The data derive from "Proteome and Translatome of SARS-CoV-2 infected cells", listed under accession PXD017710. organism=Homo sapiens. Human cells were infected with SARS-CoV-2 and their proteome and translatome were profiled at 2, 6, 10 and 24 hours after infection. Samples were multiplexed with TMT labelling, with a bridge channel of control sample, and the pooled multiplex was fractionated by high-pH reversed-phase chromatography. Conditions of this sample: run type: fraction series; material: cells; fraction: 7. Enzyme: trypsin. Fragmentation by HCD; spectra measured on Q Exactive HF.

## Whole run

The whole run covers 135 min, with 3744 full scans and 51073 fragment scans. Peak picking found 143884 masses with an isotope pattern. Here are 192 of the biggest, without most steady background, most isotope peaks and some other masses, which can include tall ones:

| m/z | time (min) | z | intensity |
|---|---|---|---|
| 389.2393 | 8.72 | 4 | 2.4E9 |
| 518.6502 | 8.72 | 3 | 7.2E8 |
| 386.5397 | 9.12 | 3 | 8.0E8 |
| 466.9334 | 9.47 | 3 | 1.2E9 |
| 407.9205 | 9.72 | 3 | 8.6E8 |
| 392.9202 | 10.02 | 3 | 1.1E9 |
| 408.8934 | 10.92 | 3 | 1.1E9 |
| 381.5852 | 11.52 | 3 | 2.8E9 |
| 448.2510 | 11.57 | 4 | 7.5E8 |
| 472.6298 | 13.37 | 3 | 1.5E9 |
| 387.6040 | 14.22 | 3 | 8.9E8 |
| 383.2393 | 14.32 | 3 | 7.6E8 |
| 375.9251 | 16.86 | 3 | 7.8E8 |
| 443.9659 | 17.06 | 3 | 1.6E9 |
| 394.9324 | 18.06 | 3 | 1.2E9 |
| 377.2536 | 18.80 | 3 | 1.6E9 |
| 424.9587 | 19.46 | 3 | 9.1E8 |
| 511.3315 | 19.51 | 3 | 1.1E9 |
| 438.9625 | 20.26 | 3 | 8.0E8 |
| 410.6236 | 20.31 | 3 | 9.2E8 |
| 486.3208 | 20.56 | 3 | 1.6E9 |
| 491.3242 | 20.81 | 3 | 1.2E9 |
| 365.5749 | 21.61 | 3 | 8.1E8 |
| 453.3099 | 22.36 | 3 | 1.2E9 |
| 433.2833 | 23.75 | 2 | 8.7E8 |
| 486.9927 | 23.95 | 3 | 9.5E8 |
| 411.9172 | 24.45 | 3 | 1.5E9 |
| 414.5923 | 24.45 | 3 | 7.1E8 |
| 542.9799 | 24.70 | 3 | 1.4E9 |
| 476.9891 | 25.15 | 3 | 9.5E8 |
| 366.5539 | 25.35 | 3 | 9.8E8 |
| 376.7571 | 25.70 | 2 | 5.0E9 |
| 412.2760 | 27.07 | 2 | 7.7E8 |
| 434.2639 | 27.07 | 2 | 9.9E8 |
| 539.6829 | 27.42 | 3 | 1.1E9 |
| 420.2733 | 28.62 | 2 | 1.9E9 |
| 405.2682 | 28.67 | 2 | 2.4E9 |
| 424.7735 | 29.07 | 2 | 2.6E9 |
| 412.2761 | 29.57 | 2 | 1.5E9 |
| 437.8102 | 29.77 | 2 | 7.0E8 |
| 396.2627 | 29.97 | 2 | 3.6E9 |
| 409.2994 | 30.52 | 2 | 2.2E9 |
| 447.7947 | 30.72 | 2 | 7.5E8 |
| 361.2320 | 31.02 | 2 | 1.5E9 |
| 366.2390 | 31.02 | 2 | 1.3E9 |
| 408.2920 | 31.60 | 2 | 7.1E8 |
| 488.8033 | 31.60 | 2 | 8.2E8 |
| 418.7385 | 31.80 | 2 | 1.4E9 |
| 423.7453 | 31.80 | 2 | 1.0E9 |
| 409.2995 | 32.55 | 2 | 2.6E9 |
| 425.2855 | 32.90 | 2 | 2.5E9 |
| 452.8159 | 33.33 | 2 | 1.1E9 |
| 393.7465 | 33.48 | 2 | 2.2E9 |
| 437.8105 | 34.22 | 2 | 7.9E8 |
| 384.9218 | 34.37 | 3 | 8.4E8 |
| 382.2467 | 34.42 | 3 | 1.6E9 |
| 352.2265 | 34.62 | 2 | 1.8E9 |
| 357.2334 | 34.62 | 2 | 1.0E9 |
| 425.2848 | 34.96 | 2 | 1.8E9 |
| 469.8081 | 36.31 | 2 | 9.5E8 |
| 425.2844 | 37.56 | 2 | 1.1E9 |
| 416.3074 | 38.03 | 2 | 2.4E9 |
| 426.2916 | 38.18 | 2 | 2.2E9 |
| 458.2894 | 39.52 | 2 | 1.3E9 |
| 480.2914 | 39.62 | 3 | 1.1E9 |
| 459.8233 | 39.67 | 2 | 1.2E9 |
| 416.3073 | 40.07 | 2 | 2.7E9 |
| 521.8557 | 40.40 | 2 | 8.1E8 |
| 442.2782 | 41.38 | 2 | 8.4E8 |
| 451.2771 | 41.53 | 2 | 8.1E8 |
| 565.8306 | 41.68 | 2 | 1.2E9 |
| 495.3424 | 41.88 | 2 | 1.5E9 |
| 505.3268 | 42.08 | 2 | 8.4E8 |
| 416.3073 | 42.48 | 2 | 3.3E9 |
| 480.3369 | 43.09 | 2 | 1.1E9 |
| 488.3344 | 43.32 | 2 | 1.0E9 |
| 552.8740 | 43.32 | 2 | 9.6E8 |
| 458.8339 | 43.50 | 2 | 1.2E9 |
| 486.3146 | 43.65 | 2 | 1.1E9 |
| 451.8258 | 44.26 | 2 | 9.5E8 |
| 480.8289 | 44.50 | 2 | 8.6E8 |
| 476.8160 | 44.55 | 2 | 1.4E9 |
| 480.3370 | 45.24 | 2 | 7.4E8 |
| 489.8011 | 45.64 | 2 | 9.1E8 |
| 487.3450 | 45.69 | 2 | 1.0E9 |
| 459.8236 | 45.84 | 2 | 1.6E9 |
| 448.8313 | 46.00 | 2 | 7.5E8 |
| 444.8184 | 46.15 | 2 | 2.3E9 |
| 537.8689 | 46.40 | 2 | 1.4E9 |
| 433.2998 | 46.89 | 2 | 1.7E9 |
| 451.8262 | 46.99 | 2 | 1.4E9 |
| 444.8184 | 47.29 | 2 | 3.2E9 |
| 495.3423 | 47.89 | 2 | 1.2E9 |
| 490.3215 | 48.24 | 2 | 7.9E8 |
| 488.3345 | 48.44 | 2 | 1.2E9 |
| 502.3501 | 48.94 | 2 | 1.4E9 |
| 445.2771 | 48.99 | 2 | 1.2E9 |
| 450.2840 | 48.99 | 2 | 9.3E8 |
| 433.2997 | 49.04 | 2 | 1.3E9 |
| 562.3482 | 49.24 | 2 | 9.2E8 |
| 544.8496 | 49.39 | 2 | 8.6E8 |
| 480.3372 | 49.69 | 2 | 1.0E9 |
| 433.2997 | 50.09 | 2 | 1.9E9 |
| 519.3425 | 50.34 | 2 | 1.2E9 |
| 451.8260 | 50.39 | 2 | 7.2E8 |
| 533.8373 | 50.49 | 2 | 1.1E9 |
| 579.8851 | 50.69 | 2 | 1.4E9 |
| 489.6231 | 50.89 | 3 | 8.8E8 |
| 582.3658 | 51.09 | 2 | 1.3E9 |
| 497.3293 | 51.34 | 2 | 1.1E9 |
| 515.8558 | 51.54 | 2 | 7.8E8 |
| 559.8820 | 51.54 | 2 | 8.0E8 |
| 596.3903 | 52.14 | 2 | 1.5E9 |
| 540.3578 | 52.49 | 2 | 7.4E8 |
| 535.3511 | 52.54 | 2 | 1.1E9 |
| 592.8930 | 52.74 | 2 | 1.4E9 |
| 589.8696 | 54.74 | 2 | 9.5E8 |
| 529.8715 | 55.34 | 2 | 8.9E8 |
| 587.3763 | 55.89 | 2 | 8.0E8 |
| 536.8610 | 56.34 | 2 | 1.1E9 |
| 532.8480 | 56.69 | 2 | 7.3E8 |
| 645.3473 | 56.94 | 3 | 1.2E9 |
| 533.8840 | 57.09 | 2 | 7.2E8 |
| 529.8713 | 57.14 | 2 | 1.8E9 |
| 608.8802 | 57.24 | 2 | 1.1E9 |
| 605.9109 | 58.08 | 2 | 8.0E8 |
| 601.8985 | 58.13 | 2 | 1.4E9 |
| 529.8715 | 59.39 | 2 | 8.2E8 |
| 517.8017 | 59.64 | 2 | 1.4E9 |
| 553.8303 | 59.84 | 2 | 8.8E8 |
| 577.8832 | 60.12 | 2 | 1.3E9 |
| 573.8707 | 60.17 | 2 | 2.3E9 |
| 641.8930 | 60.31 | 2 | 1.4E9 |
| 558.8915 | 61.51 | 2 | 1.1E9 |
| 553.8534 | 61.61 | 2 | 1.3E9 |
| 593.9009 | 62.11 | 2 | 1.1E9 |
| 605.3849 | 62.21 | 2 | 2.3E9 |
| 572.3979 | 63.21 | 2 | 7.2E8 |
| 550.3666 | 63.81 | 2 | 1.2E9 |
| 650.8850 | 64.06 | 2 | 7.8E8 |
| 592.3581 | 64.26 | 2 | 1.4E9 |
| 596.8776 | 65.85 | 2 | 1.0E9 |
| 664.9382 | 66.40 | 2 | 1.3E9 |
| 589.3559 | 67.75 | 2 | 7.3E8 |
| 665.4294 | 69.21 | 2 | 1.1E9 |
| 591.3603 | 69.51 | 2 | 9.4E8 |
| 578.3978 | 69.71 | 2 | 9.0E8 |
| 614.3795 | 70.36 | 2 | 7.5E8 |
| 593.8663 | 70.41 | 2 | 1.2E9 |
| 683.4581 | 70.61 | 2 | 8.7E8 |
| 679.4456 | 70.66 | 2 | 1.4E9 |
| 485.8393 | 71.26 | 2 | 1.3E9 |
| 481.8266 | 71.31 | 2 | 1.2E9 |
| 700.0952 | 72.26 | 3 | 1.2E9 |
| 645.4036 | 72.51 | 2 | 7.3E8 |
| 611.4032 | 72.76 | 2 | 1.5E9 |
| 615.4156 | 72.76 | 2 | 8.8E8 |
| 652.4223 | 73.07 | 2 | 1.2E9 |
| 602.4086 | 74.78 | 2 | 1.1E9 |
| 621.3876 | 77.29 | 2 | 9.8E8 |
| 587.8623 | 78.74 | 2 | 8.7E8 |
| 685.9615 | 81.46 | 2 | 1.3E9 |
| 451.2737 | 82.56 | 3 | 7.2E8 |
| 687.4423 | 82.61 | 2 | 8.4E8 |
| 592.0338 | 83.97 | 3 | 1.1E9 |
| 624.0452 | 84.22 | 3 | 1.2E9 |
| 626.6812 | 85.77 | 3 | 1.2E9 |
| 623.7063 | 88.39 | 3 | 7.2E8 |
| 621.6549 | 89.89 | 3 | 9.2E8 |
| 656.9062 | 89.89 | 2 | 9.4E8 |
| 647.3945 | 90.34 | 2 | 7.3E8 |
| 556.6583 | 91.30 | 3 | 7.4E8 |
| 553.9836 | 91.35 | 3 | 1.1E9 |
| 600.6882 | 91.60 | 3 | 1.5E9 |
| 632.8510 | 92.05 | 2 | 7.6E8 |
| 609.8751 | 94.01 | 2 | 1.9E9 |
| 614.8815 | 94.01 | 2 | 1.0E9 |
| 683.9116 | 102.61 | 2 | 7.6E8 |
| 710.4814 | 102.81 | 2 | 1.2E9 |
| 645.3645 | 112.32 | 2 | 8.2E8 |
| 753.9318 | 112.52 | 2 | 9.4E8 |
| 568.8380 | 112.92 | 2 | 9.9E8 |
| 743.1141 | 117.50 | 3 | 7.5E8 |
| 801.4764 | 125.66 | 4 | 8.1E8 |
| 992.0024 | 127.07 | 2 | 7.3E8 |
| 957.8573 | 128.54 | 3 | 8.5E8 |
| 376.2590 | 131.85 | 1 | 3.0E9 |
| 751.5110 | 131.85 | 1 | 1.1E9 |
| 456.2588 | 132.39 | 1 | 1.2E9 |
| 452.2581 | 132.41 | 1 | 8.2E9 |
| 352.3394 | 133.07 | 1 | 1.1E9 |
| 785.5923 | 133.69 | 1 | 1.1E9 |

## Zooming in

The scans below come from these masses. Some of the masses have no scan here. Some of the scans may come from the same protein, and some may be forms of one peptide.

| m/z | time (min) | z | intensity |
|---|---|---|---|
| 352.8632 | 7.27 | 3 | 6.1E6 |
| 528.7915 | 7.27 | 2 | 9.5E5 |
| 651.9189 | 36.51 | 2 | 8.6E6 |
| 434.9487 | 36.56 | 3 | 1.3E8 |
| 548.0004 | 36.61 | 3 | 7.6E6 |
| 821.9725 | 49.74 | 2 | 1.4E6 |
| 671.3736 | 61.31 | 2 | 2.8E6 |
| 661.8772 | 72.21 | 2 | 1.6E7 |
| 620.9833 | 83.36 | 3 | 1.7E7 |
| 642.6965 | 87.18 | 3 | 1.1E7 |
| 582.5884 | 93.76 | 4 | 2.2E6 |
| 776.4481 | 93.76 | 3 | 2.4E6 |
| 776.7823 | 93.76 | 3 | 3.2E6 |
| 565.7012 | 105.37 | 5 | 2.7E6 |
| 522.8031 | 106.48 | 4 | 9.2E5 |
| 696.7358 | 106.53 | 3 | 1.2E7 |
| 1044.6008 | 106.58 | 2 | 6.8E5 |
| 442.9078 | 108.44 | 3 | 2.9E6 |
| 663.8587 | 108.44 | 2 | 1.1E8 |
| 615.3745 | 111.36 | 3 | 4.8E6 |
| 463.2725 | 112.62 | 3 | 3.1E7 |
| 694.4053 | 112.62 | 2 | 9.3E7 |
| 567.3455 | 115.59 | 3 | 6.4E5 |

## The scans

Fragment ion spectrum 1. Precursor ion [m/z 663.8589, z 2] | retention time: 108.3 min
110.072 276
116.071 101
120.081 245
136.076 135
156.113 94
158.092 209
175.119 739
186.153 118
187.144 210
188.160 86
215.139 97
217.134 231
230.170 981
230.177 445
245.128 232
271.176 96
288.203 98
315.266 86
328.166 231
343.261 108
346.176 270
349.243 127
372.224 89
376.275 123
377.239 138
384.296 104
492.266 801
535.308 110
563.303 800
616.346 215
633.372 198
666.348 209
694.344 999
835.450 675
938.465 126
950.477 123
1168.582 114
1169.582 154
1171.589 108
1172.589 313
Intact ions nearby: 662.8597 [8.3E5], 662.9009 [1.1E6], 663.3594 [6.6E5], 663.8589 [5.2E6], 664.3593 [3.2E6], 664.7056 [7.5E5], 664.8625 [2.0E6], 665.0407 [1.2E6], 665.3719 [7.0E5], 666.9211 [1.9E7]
Peptide call: (+229.16)-FDAMPFTLR
Certainty: very strong, 99%
Alternative assignments: none
Fragment matches: {"y1 +R": 175.119, "y2 +L": 288.203, "y5 +PFT": 633.372, "y7 +AM": 835.450, "y8 +D": 950.477, "b1 +(+229.16)-F": 377.239, "b2 +D": 492.266, "b3 +A": 563.303, "b4 +M": 694.344, "b6 +PF": 938.465, "y1-NH3": 158.092, "y2-NH3": 271.176, "y3-NH3": 372.224, "y5-NH3": 616.346, "a1": 349.243, "a3": 535.308, "a4": 666.348, "int TL-CO": 187.144, "int TL": 215.139, "int PF-CO": 217.134, "int PF": 245.128, "int PFT-H2O": 328.166, "int PFT": 346.176, "immonium F": 120.081, "tag ion": 230.170}

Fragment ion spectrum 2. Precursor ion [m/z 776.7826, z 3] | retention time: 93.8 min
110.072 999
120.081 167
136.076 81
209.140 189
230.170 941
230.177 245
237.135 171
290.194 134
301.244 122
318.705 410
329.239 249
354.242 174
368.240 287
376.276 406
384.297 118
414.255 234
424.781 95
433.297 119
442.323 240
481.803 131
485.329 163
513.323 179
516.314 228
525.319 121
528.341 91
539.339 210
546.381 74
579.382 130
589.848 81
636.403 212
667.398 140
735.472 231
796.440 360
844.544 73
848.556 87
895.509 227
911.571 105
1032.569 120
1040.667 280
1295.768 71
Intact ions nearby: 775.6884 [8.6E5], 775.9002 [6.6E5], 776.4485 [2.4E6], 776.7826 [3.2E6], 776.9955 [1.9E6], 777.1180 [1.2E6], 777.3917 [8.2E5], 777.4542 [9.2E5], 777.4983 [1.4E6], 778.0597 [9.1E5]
Peptide call: (+229.16)-VIHGVINSFVHVEQYK(+229.16) picked at isotope +1
Certainty: very strong, 99%
Alternative assignments: none
Fragment matches: {"y1 +K(+229.16)": 376.276, "y2 +Y": 539.339, "y3 +Q": 667.398, "y4 +E": 796.440, "y5 +V": 895.509, "y6 +H": 1032.569, "b1 +(+229.16)-V": 329.239, "b2 +I": 442.323, "b3 +H": 579.382, "b3++": 290.194, "b4 +G": 636.403, "b4++": 318.705, "b5 +V": 735.472, "b5++": 368.240, "b6 +I": 848.556, "b6++": 424.781, "b7++ +N": 481.803, "b8++ +S": 525.319, "b10 +FV": 1295.768, "b8-H2O++": 516.314, "b9-H2O++": 589.848, "a1": 301.244, "int VH-CO": 209.140, "int VH": 237.135, "immonium H": 110.072, "immonium F": 120.081, "immonium Y": 136.076, "tag ion": 230.170}

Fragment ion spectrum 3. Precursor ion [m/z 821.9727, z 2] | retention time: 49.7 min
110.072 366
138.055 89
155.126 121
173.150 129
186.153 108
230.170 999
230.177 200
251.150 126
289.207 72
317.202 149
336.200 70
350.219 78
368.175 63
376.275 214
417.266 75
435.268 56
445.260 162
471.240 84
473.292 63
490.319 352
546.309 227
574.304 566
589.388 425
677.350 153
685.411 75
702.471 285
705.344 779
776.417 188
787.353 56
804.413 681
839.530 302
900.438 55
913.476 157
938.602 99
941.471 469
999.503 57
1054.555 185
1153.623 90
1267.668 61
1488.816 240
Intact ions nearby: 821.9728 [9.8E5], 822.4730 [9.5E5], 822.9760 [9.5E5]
Peptide call: (+229.16)-SQEMVHLVNK(+229.16)
Certainty: very strong, 99%
Alternative assignments: none
Fragment matches: {"y1 +K(+229.16)": 376.275, "y2 +N": 490.319, "y3 +V": 589.388, "y4 +L": 702.471, "y5 +H": 839.530, "y6 +V": 938.602, "b1 +(+229.16)-S": 317.202, "b2 +Q": 445.260, "b3 +E": 574.304, "b4 +M": 705.344, "b5 +V": 804.413, "b6 +H": 941.471, "b6++": 471.240, "b7 +L": 1054.555, "b8 +V": 1153.623, "b9 +N": 1267.668, "y2-NH3": 473.292, "a1": 289.207, "a2": 417.266, "a3": 546.309, "a4": 677.350, "a5": 776.417, "a6": 913.476, "int HL": 251.150, "int VHL": 350.219, "int MVH": 368.175, "immonium H": 110.072, "tag ion": 230.170}

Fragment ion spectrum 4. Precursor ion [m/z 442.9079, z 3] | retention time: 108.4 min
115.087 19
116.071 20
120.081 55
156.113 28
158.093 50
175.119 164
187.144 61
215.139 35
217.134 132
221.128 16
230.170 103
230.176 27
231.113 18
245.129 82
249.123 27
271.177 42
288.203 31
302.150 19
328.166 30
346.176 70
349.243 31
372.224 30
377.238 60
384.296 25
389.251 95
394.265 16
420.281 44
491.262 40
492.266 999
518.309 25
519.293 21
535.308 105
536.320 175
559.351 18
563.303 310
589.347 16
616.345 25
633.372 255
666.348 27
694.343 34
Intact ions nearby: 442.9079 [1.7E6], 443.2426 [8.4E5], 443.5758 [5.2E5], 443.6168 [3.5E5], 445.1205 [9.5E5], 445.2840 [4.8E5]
The same neutral mass as scan 1, at another charge and at about the same time. Recurring here: scan 1's b1, b2, b3, b4, y1, y2 and y5.
Peptide call: (+229.16)-FDAMPFTLR
Certainty: very strong, 99%
Alternative assignments: none
Fragment matches: {"y1 +R": 175.119, "y2 +L": 288.203, "y3 +T": 389.251, "y4 +F": 536.320, "y5 +P": 633.372, "b1 +(+229.16)-F": 377.238, "b2 +D": 492.266, "b3 +A": 563.303, "b4 +M": 694.343, "y1-NH3": 158.093, "y2-NH3": 271.177, "y3-NH3": 372.224, "y4-H2O": 518.309, "y4-NH3": 519.293, "y5-NH3": 616.345, "a1": 349.243, "a3": 535.308, "a4": 666.348, "int TL-CO": 187.144, "int TL": 215.139, "int PF-CO": 217.134, "int FT-CO": 221.128, "int FT-H2O": 231.113, "int PF": 245.129, "int FT": 249.123, "int PFT-H2O": 328.166, "int PFT": 346.176, "immonium F": 120.081, "tag ion": 230.170}

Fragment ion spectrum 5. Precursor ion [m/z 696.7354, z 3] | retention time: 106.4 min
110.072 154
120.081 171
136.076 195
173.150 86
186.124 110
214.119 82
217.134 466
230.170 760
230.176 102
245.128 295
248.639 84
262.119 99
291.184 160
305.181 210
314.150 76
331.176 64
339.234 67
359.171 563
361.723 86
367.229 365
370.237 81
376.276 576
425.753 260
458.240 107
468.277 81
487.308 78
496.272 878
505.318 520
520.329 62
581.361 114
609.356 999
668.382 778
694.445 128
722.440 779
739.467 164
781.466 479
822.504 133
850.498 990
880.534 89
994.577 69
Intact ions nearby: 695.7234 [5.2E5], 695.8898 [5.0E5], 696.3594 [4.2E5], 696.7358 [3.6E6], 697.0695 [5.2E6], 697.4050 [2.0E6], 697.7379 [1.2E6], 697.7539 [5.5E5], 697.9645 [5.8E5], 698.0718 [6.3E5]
Peptide call: (+229.16)-HELLQPFNVLYEK(+229.16)
Certainty: very strong, 99%
Alternative assignments: none
Fragment matches: {"y1 +K(+229.16)": 376.276, "y2 +E": 505.318, "y3 +Y": 668.382, "y4 +L": 781.466, "y5 +V": 880.534, "y6 +N": 994.577, "b1 +(+229.16)-H": 367.229, "b2 +E": 496.272, "b2++": 248.639, "b3 +L": 609.356, "b3++": 305.181, "b4 +L": 722.440, "b4++": 361.723, "b5 +Q": 850.498, "b5++": 425.753, "y2-H2O": 487.308, "a1": 339.234, "a2": 468.277, "a3": 581.361, "a4": 694.445, "a5": 822.504, "int NV-CO": 186.124, "int NV": 214.119, "int PF-CO": 217.134, "int PF": 245.128, "int FN": 262.119, "int PFN": 359.171, "int PFNV": 458.240, "immonium H": 110.072, "immonium F": 120.081, "immonium Y": 136.076, "tag ion": 230.170}

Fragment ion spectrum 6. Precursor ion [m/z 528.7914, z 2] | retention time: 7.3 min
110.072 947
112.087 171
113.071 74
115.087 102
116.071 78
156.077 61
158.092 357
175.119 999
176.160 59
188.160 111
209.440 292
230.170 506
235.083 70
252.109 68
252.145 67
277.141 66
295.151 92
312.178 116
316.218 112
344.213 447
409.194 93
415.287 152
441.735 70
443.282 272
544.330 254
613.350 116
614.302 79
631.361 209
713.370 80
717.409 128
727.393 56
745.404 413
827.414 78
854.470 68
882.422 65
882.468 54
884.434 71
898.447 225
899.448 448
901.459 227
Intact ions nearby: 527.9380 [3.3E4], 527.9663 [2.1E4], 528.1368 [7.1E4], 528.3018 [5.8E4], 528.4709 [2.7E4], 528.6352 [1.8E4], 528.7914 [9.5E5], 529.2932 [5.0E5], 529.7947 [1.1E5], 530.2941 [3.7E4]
Peptide call: (+229.16)-NVTSNHR
Certainty: very strong, 99%
Alternative assignments: none
Fragment matches: {"y1 +R": 175.119, "y2 +H": 312.178, "y5 +TSN": 614.302, "y6 +V": 713.370, "b1 +(+229.16)-N": 344.213, "b2 +V": 443.282, "b3 +T": 544.330, "b4 +S": 631.361, "b5 +N": 745.404, "b6 +H": 882.468, "b6++": 441.735, "y1-NH3": 158.092, "y2-NH3": 295.151, "y3-NH3": 409.194, "b4-H2O": 613.350, "b5-H2O": 727.393, "a1": 316.218, "a2": 415.287, "a5": 717.409, "a6": 854.470, "int NH": 252.109, "immonium H": 110.072, "immonium R-NH3": 112.087, "tag ion": 230.170}

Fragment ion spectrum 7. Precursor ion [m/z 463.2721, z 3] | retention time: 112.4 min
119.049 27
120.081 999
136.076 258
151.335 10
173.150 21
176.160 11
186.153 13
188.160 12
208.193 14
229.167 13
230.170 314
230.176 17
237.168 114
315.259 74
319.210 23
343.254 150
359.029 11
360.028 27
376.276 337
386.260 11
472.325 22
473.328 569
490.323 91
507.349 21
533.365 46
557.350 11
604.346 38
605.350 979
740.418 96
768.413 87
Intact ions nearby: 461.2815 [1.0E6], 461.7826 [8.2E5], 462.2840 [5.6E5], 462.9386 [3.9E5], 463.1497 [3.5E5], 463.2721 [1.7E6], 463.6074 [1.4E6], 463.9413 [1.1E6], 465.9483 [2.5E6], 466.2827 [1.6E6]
Peptide call: (+229.16)-LFDYFPK(+229.16)
Certainty: very strong, 99%
Alternative assignments: none
Fragment matches: {"y1 +K(+229.16)": 376.276, "y2 +P": 473.328, "y2++": 237.168, "b1 +(+229.16)-L": 343.254, "b2 +F": 490.323, "b3 +D": 605.350, "b4 +Y": 768.413, "a1": 315.259, "a4": 740.418, "immonium F": 120.081, "immonium Y": 136.076, "tag ion": 230.170}

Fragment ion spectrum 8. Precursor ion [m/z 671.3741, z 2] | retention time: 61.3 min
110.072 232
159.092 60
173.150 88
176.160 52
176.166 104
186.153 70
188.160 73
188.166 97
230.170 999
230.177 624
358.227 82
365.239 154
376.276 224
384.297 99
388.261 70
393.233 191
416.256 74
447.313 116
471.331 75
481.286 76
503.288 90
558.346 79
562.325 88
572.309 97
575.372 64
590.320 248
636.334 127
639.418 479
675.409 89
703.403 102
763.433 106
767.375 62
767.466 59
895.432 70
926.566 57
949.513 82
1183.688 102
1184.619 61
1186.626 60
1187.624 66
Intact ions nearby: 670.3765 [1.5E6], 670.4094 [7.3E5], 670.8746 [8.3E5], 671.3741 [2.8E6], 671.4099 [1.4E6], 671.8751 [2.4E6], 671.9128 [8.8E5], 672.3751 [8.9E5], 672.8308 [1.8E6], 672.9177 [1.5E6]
Peptide call: (+229.16)-YWGMQAK(+229.16)
Certainty: very strong, 99%
Alternative assignments: none
Fragment matches: {"y1 +K(+229.16)": 376.276, "y2 +A": 447.313, "y3 +Q": 575.372, "y5 +GM": 763.433, "y6 +W": 949.513, "b1 +(+229.16)-Y": 393.233, "b3 +WG": 636.334, "b4 +M": 767.375, "b5 +Q": 895.432, "y3-NH3": 558.346, "a1": 365.239, "immonium W": 159.092, "tag ion": 230.170}

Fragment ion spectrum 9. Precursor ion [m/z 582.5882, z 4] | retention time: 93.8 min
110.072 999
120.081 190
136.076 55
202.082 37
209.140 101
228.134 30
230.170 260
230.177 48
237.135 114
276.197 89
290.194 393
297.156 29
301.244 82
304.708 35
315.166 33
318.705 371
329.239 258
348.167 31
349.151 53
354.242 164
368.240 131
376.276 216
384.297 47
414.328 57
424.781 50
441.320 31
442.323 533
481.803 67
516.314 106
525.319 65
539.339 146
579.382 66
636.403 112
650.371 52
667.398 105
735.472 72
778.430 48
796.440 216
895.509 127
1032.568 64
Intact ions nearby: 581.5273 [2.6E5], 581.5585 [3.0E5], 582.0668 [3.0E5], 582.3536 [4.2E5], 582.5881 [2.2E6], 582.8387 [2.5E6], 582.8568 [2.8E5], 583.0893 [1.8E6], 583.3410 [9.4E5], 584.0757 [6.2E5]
Peptide call: (+229.16)-VIHGVINSFVHVEQYK(+229.16)
Certainty: very strong, 99%
Alternative assignments: none
Fragment matches: {"y1 +K(+229.16)": 376.276, "y2 +Y": 539.339, "y3 +Q": 667.398, "y4 +E": 796.440, "y5 +V": 895.509, "y6 +H": 1032.568, "b1 +(+229.16)-V": 329.239, "b2 +I": 442.323, "b3 +H": 579.382, "b3++": 290.194, "b4 +G": 636.403, "b4++": 318.705, "b5 +V": 735.472, "b5++": 368.240, "b6++ +I": 424.781, "b7++ +N": 481.803, "b8++ +S": 525.319, "y3-NH3": 650.371, "y4-H2O": 778.430, "b8-H2O++": 516.314, "a1": 301.244, "a2": 414.328, "int NS": 202.082, "int VH-CO": 209.140, "int IN": 228.134, "int VH": 237.135, "int INS-H2O": 297.156, "int INS": 315.166, "int NSF": 349.151, "immonium H": 110.072, "immonium F": 120.081, "immonium Y": 136.076, "tag ion": 230.170}

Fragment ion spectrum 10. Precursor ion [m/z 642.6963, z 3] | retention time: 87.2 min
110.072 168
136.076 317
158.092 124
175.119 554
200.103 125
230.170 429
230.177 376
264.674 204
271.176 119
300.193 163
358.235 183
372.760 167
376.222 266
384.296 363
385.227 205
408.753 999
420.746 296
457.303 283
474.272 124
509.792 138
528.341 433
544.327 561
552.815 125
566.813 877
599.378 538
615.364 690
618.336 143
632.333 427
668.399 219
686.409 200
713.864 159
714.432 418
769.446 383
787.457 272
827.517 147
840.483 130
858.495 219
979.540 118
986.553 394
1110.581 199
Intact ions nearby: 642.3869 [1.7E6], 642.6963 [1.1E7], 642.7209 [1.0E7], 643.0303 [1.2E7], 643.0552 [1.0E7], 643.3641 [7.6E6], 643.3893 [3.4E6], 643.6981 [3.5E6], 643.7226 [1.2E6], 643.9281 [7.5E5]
Peptide call: (+229.16)-K(+229.16)NDMANMYVLLR
Certainty: very strong, 99%
Alternative assignments: none
Fragment matches: {"y1 +R": 175.119, "y8": 979.540, "y9 +M": 1110.581, "b3++ +(+229.16)-K(+229.16)ND": 408.753, "b4++ +M": 474.272, "b5++ +A": 509.792, "b6++ +N": 566.813, "b7++ +M": 632.333, "b8++ +Y": 713.864, "y1-NH3": 158.092, "y2-NH3": 271.176, "int YVL": 376.222, "immonium Y": 136.076, "tag ion": 230.170}

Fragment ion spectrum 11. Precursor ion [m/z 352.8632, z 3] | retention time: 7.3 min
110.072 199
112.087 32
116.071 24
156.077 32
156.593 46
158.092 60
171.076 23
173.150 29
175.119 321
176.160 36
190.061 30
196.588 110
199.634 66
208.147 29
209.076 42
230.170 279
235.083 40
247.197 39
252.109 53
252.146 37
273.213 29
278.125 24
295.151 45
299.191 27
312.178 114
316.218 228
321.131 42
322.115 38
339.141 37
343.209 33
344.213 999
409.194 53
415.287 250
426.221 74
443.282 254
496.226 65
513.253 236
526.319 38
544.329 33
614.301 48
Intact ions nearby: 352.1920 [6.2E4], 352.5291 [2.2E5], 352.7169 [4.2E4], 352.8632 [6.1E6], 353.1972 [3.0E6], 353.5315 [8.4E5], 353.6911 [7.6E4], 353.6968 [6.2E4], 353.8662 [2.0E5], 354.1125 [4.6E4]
The same neutral mass as scan 6, at another charge and at about the same time. Shared peaks include scan 6's b1, b2, b3, y1, y2 and y5.
Peptide call: (+229.16)-NVTSNHR
Certainty: very strong, 99%
Alternative assignments: none
Fragment matches: {"y1 +R": 175.119, "y2 +H": 312.178, "y2++": 156.593, "y3 +N": 426.221, "y4 +S": 513.253, "y5 +T": 614.301, "b1 +(+229.16)-N": 344.213, "b2 +V": 443.282, "b3 +T": 544.329, "y1-NH3": 158.092, "y2-NH3": 295.151, "y3-NH3": 409.194, "y4-NH3": 496.226, "b3-H2O": 526.319, "a1": 316.218, "a2": 415.287, "int NH": 252.109, "int SNH-H2O": 321.131, "int SNH": 339.141, "immonium H": 110.072, "immonium R-NH3": 112.087, "tag ion": 230.170}

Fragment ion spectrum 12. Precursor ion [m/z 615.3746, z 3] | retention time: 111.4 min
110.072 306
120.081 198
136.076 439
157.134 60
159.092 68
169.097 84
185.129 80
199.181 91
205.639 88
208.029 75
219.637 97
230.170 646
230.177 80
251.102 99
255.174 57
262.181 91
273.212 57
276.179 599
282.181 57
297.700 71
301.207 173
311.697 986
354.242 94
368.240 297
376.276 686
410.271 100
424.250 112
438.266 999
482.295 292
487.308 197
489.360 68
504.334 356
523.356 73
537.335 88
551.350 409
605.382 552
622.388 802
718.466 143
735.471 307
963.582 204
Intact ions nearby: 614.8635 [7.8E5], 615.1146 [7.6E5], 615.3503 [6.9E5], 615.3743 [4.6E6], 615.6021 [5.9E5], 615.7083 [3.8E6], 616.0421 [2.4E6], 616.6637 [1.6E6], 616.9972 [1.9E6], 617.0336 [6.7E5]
Peptide call: (+229.16)-AHLALIDYLTQK(+229.16)
Certainty: very strong, 99%
Alternative assignments: none
Fragment matches: {"y1 +K(+229.16)": 376.276, "y2 +Q": 504.334, "y3 +T": 605.382, "y4 +L": 718.466, "b1 +(+229.16)-A": 301.207, "b2 +H": 438.266, "b2++": 219.637, "b3 +L": 551.350, "b3++": 276.179, "b4 +A": 622.388, "b4++": 311.697, "b5 +L": 735.471, "b5++": 368.240, "b7 +ID": 963.582, "b7++": 482.295, "y2-NH3": 487.308, "a1": 273.212, "a2": 410.271, "a3": 523.356, "int LA-CO": 157.134, "int LA": 185.129, "immonium H": 110.072, "immonium Y": 136.076, "tag ion": 230.170}

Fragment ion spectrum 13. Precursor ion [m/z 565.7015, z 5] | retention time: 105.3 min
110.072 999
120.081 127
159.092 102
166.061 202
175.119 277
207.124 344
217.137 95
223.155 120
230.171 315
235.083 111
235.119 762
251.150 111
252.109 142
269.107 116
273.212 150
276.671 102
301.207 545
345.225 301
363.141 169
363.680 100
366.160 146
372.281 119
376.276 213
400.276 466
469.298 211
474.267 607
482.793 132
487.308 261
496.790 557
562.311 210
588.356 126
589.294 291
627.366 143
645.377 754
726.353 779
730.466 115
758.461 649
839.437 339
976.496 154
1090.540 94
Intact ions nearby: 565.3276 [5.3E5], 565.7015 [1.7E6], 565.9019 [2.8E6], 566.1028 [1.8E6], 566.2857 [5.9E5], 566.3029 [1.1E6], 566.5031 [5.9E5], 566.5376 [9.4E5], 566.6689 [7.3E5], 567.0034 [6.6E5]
Peptide call: (+229.16)-AVSTGLPHMIQELQNHIHDEGLR
Certainty: very strong, 99%
Alternative assignments: none
Fragment matches: {"y1 +R": 175.119, "y3 +GL": 345.225, "y4 +E": 474.267, "y5 +D": 589.294, "y6 +H": 726.353, "y6++": 363.680, "y7 +I": 839.437, "y8 +H": 976.496, "y9 +N": 1090.540, "b1 +(+229.16)-A": 301.207, "b2 +V": 400.276, "b3 +S": 487.308, "b4 +T": 588.356, "b5 +G": 645.377, "b6 +L": 758.461, "b8++ +PH": 496.790, "b9++ +M": 562.311, "b3-H2O": 469.298, "b5-H2O": 627.366, "a1": 273.212, "a2": 372.281, "a6": 730.466, "int PH-CO": 207.124, "int HI-CO": 223.155, "int PH": 235.119, "int HI": 251.150, "int NH": 252.109, "int HM": 269.107, "int PHM": 366.160, "immonium H": 110.072, "tag ion": 230.171}

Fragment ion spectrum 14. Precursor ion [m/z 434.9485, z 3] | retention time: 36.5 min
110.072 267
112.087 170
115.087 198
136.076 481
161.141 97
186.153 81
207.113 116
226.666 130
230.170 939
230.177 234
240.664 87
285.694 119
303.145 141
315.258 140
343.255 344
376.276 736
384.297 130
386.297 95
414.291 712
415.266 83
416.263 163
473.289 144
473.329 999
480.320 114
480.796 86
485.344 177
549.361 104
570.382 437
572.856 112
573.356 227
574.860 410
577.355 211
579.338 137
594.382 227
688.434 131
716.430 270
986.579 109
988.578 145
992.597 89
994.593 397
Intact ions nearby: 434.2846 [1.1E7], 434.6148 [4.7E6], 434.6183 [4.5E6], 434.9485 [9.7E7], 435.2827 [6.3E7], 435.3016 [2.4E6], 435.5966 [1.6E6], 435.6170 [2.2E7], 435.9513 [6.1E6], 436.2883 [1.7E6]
Peptide call: (+229.16)-LAYRPPK(+229.16)
Certainty: very strong, 99%
Alternative assignments: none
Fragment matches: {"y1 +K(+229.16)": 376.276, "y2 +P": 473.329, "y3 +P": 570.382, "y3++": 285.694, "y6++ +AYR": 480.796, "b1 +(+229.16)-L": 343.255, "b2 +A": 414.291, "b3 +Y": 577.355, "b4-NH3": 716.430, "a1": 315.258, "a2": 386.297, "a3": 549.361, "immonium R-NH3": 112.087, "immonium Y": 136.076, "tag ion": 230.170}

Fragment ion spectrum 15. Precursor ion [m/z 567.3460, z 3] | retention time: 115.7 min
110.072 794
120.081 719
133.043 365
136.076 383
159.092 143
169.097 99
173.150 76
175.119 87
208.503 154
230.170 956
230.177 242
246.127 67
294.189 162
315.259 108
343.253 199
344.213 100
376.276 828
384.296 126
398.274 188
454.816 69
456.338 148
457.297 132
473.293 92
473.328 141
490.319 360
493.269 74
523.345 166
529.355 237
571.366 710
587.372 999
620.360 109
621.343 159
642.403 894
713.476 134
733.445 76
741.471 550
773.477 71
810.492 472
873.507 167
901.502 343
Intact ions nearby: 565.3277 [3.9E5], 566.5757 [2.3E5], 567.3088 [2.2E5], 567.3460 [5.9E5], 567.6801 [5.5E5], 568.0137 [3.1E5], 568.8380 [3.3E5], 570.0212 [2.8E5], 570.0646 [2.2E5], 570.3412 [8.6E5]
Peptide call: (+229.16)-LLDAVC(+57.02)LVPNK(+229.16)
Certainty: very strong, 99%
Alternative assignments: none
Fragment matches: {"y1 +K(+229.16)": 376.276, "y2 +N": 490.319, "y3 +P": 587.372, "y3++": 294.189, "b1 +(+229.16)-L": 343.253, "b2 +L": 456.338, "b3 +D": 571.366, "b4 +A": 642.403, "b5 +V": 741.471, "b6 +C(+57.02)": 901.502, "y2-NH3": 473.293, "a1": 315.259, "a5": 713.476, "a6": 873.507, "immonium C(cam)": 133.043, "tag ion": 230.170}

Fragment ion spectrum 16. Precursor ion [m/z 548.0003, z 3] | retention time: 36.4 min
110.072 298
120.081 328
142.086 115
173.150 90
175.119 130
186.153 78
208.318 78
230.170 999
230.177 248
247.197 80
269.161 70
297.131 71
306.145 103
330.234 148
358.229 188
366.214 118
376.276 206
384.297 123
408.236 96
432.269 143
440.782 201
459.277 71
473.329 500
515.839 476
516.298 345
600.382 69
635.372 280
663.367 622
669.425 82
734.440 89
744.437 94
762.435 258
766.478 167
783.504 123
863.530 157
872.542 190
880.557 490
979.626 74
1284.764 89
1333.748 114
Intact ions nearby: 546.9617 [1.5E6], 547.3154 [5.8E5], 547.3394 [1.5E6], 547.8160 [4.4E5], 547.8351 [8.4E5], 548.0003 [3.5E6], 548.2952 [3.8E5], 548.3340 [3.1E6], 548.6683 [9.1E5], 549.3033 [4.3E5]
Peptide call: (+229.16)-QTGFVPPGRPK(+229.16)
Certainty: very strong, 99%
Alternative assignments: none
Fragment matches: {"y1 +K(+229.16)": 376.276, "y2 +P": 473.329, "y5 +PGR": 783.504, "y6 +P": 880.557, "y6++": 440.782, "y7 +V": 979.626, "y10 +TGF": 1284.764, "b1 +(+229.16)-Q": 358.229, "b2 +T": 459.277, "b3 +G": 516.298, "b4 +F": 663.367, "b5 +V": 762.435, "y4-NH3": 669.425, "y5-NH3": 766.478, "y6-NH3": 863.530, "y6-NH3++": 432.269, "a1": 330.234, "a4": 635.372, "a5": 734.440, "int TGF": 306.145, "int PPGR": 408.236, "immonium F": 120.081, "tag ion": 230.170}

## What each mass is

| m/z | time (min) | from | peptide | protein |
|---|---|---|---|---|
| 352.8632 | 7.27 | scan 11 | (+229.16)-NVTSNHR | PITPNM1 |
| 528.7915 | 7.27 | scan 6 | (+229.16)-NVTSNHR | PITPNM1 |
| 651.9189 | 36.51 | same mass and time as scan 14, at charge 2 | (+229.16)-LAYRPPK(+229.16) | CYC1 |
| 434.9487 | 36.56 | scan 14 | (+229.16)-LAYRPPK(+229.16) | CYC1 |
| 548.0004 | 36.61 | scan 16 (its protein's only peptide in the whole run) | (+229.16)-QTGFVPPGRPK(+229.16) | EXOC3 (rests on one peptide) |
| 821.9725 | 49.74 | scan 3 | (+229.16)-SQEMVHLVNK(+229.16) | CD44 |
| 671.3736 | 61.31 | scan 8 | (+229.16)-YWGMQAK(+229.16) | PITPNM1 |
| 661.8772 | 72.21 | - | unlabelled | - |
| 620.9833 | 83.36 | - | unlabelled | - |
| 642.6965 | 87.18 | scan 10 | (+229.16)-K(+229.16)NDMANMYVLLR | CUL2 |
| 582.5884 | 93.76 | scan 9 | (+229.16)-VIHGVINSFVHVEQYK(+229.16) | CUL2 |
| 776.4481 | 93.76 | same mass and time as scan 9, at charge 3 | (+229.16)-VIHGVINSFVHVEQYK(+229.16) | CUL2 |
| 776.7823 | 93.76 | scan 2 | (+229.16)-VIHGVINSFVHVEQYK(+229.16) picked at isotope +1 | CUL2 |
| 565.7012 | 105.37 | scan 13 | (+229.16)-AVSTGLPHMIQELQNHIHDEGLR | CUL2 |
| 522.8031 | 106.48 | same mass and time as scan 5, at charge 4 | (+229.16)-HELLQPFNVLYEK(+229.16) | PA2G4 |
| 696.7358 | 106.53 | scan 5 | (+229.16)-HELLQPFNVLYEK(+229.16) | PA2G4 |
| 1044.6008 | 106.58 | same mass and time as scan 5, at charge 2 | (+229.16)-HELLQPFNVLYEK(+229.16) | PA2G4 |
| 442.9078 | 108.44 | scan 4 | (+229.16)-FDAMPFTLR | PA2G4 |
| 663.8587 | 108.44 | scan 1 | (+229.16)-FDAMPFTLR | PA2G4 |
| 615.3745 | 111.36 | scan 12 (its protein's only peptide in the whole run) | (+229.16)-AHLALIDYLTQK(+229.16) | VPS39 (rests on one peptide) |
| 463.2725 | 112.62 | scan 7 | (+229.16)-LFDYFPK(+229.16) | CYC1 |
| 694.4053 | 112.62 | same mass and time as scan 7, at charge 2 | (+229.16)-LFDYFPK(+229.16) | CYC1 |
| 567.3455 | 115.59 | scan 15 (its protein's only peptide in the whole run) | (+229.16)-LLDAVC(+57.02)LVPNK(+229.16) | TEX30 (rests on one peptide) |

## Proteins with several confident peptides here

- Scans 1, 4 and 5: 2 peptides of Proliferation-associated protein 2G4 (PA2G4, Q9UQ80). These scans cover residues 273-281 and 299-311 of its 394 residues.
- Scans 2, 9, 10 and 13: 3 peptides of Cullin-2 (CUL2, Q13617). These scans cover residues 180-195 and 291-325 of its 745 residues.
- Scans 6, 8 and 11: 2 peptides of Membrane-associated phosphatidylinositol transfer protein 1 (PITPNM1, O00562). These scans cover residues 199-205 and 915-921 of its 1244 residues.
- Scans 7 and 14: 2 peptides of Cytochrome c1, heme protein, mitochondrial (CYC1, P08574). These scans cover residues 171-177 and 319-325 of its 325 residues.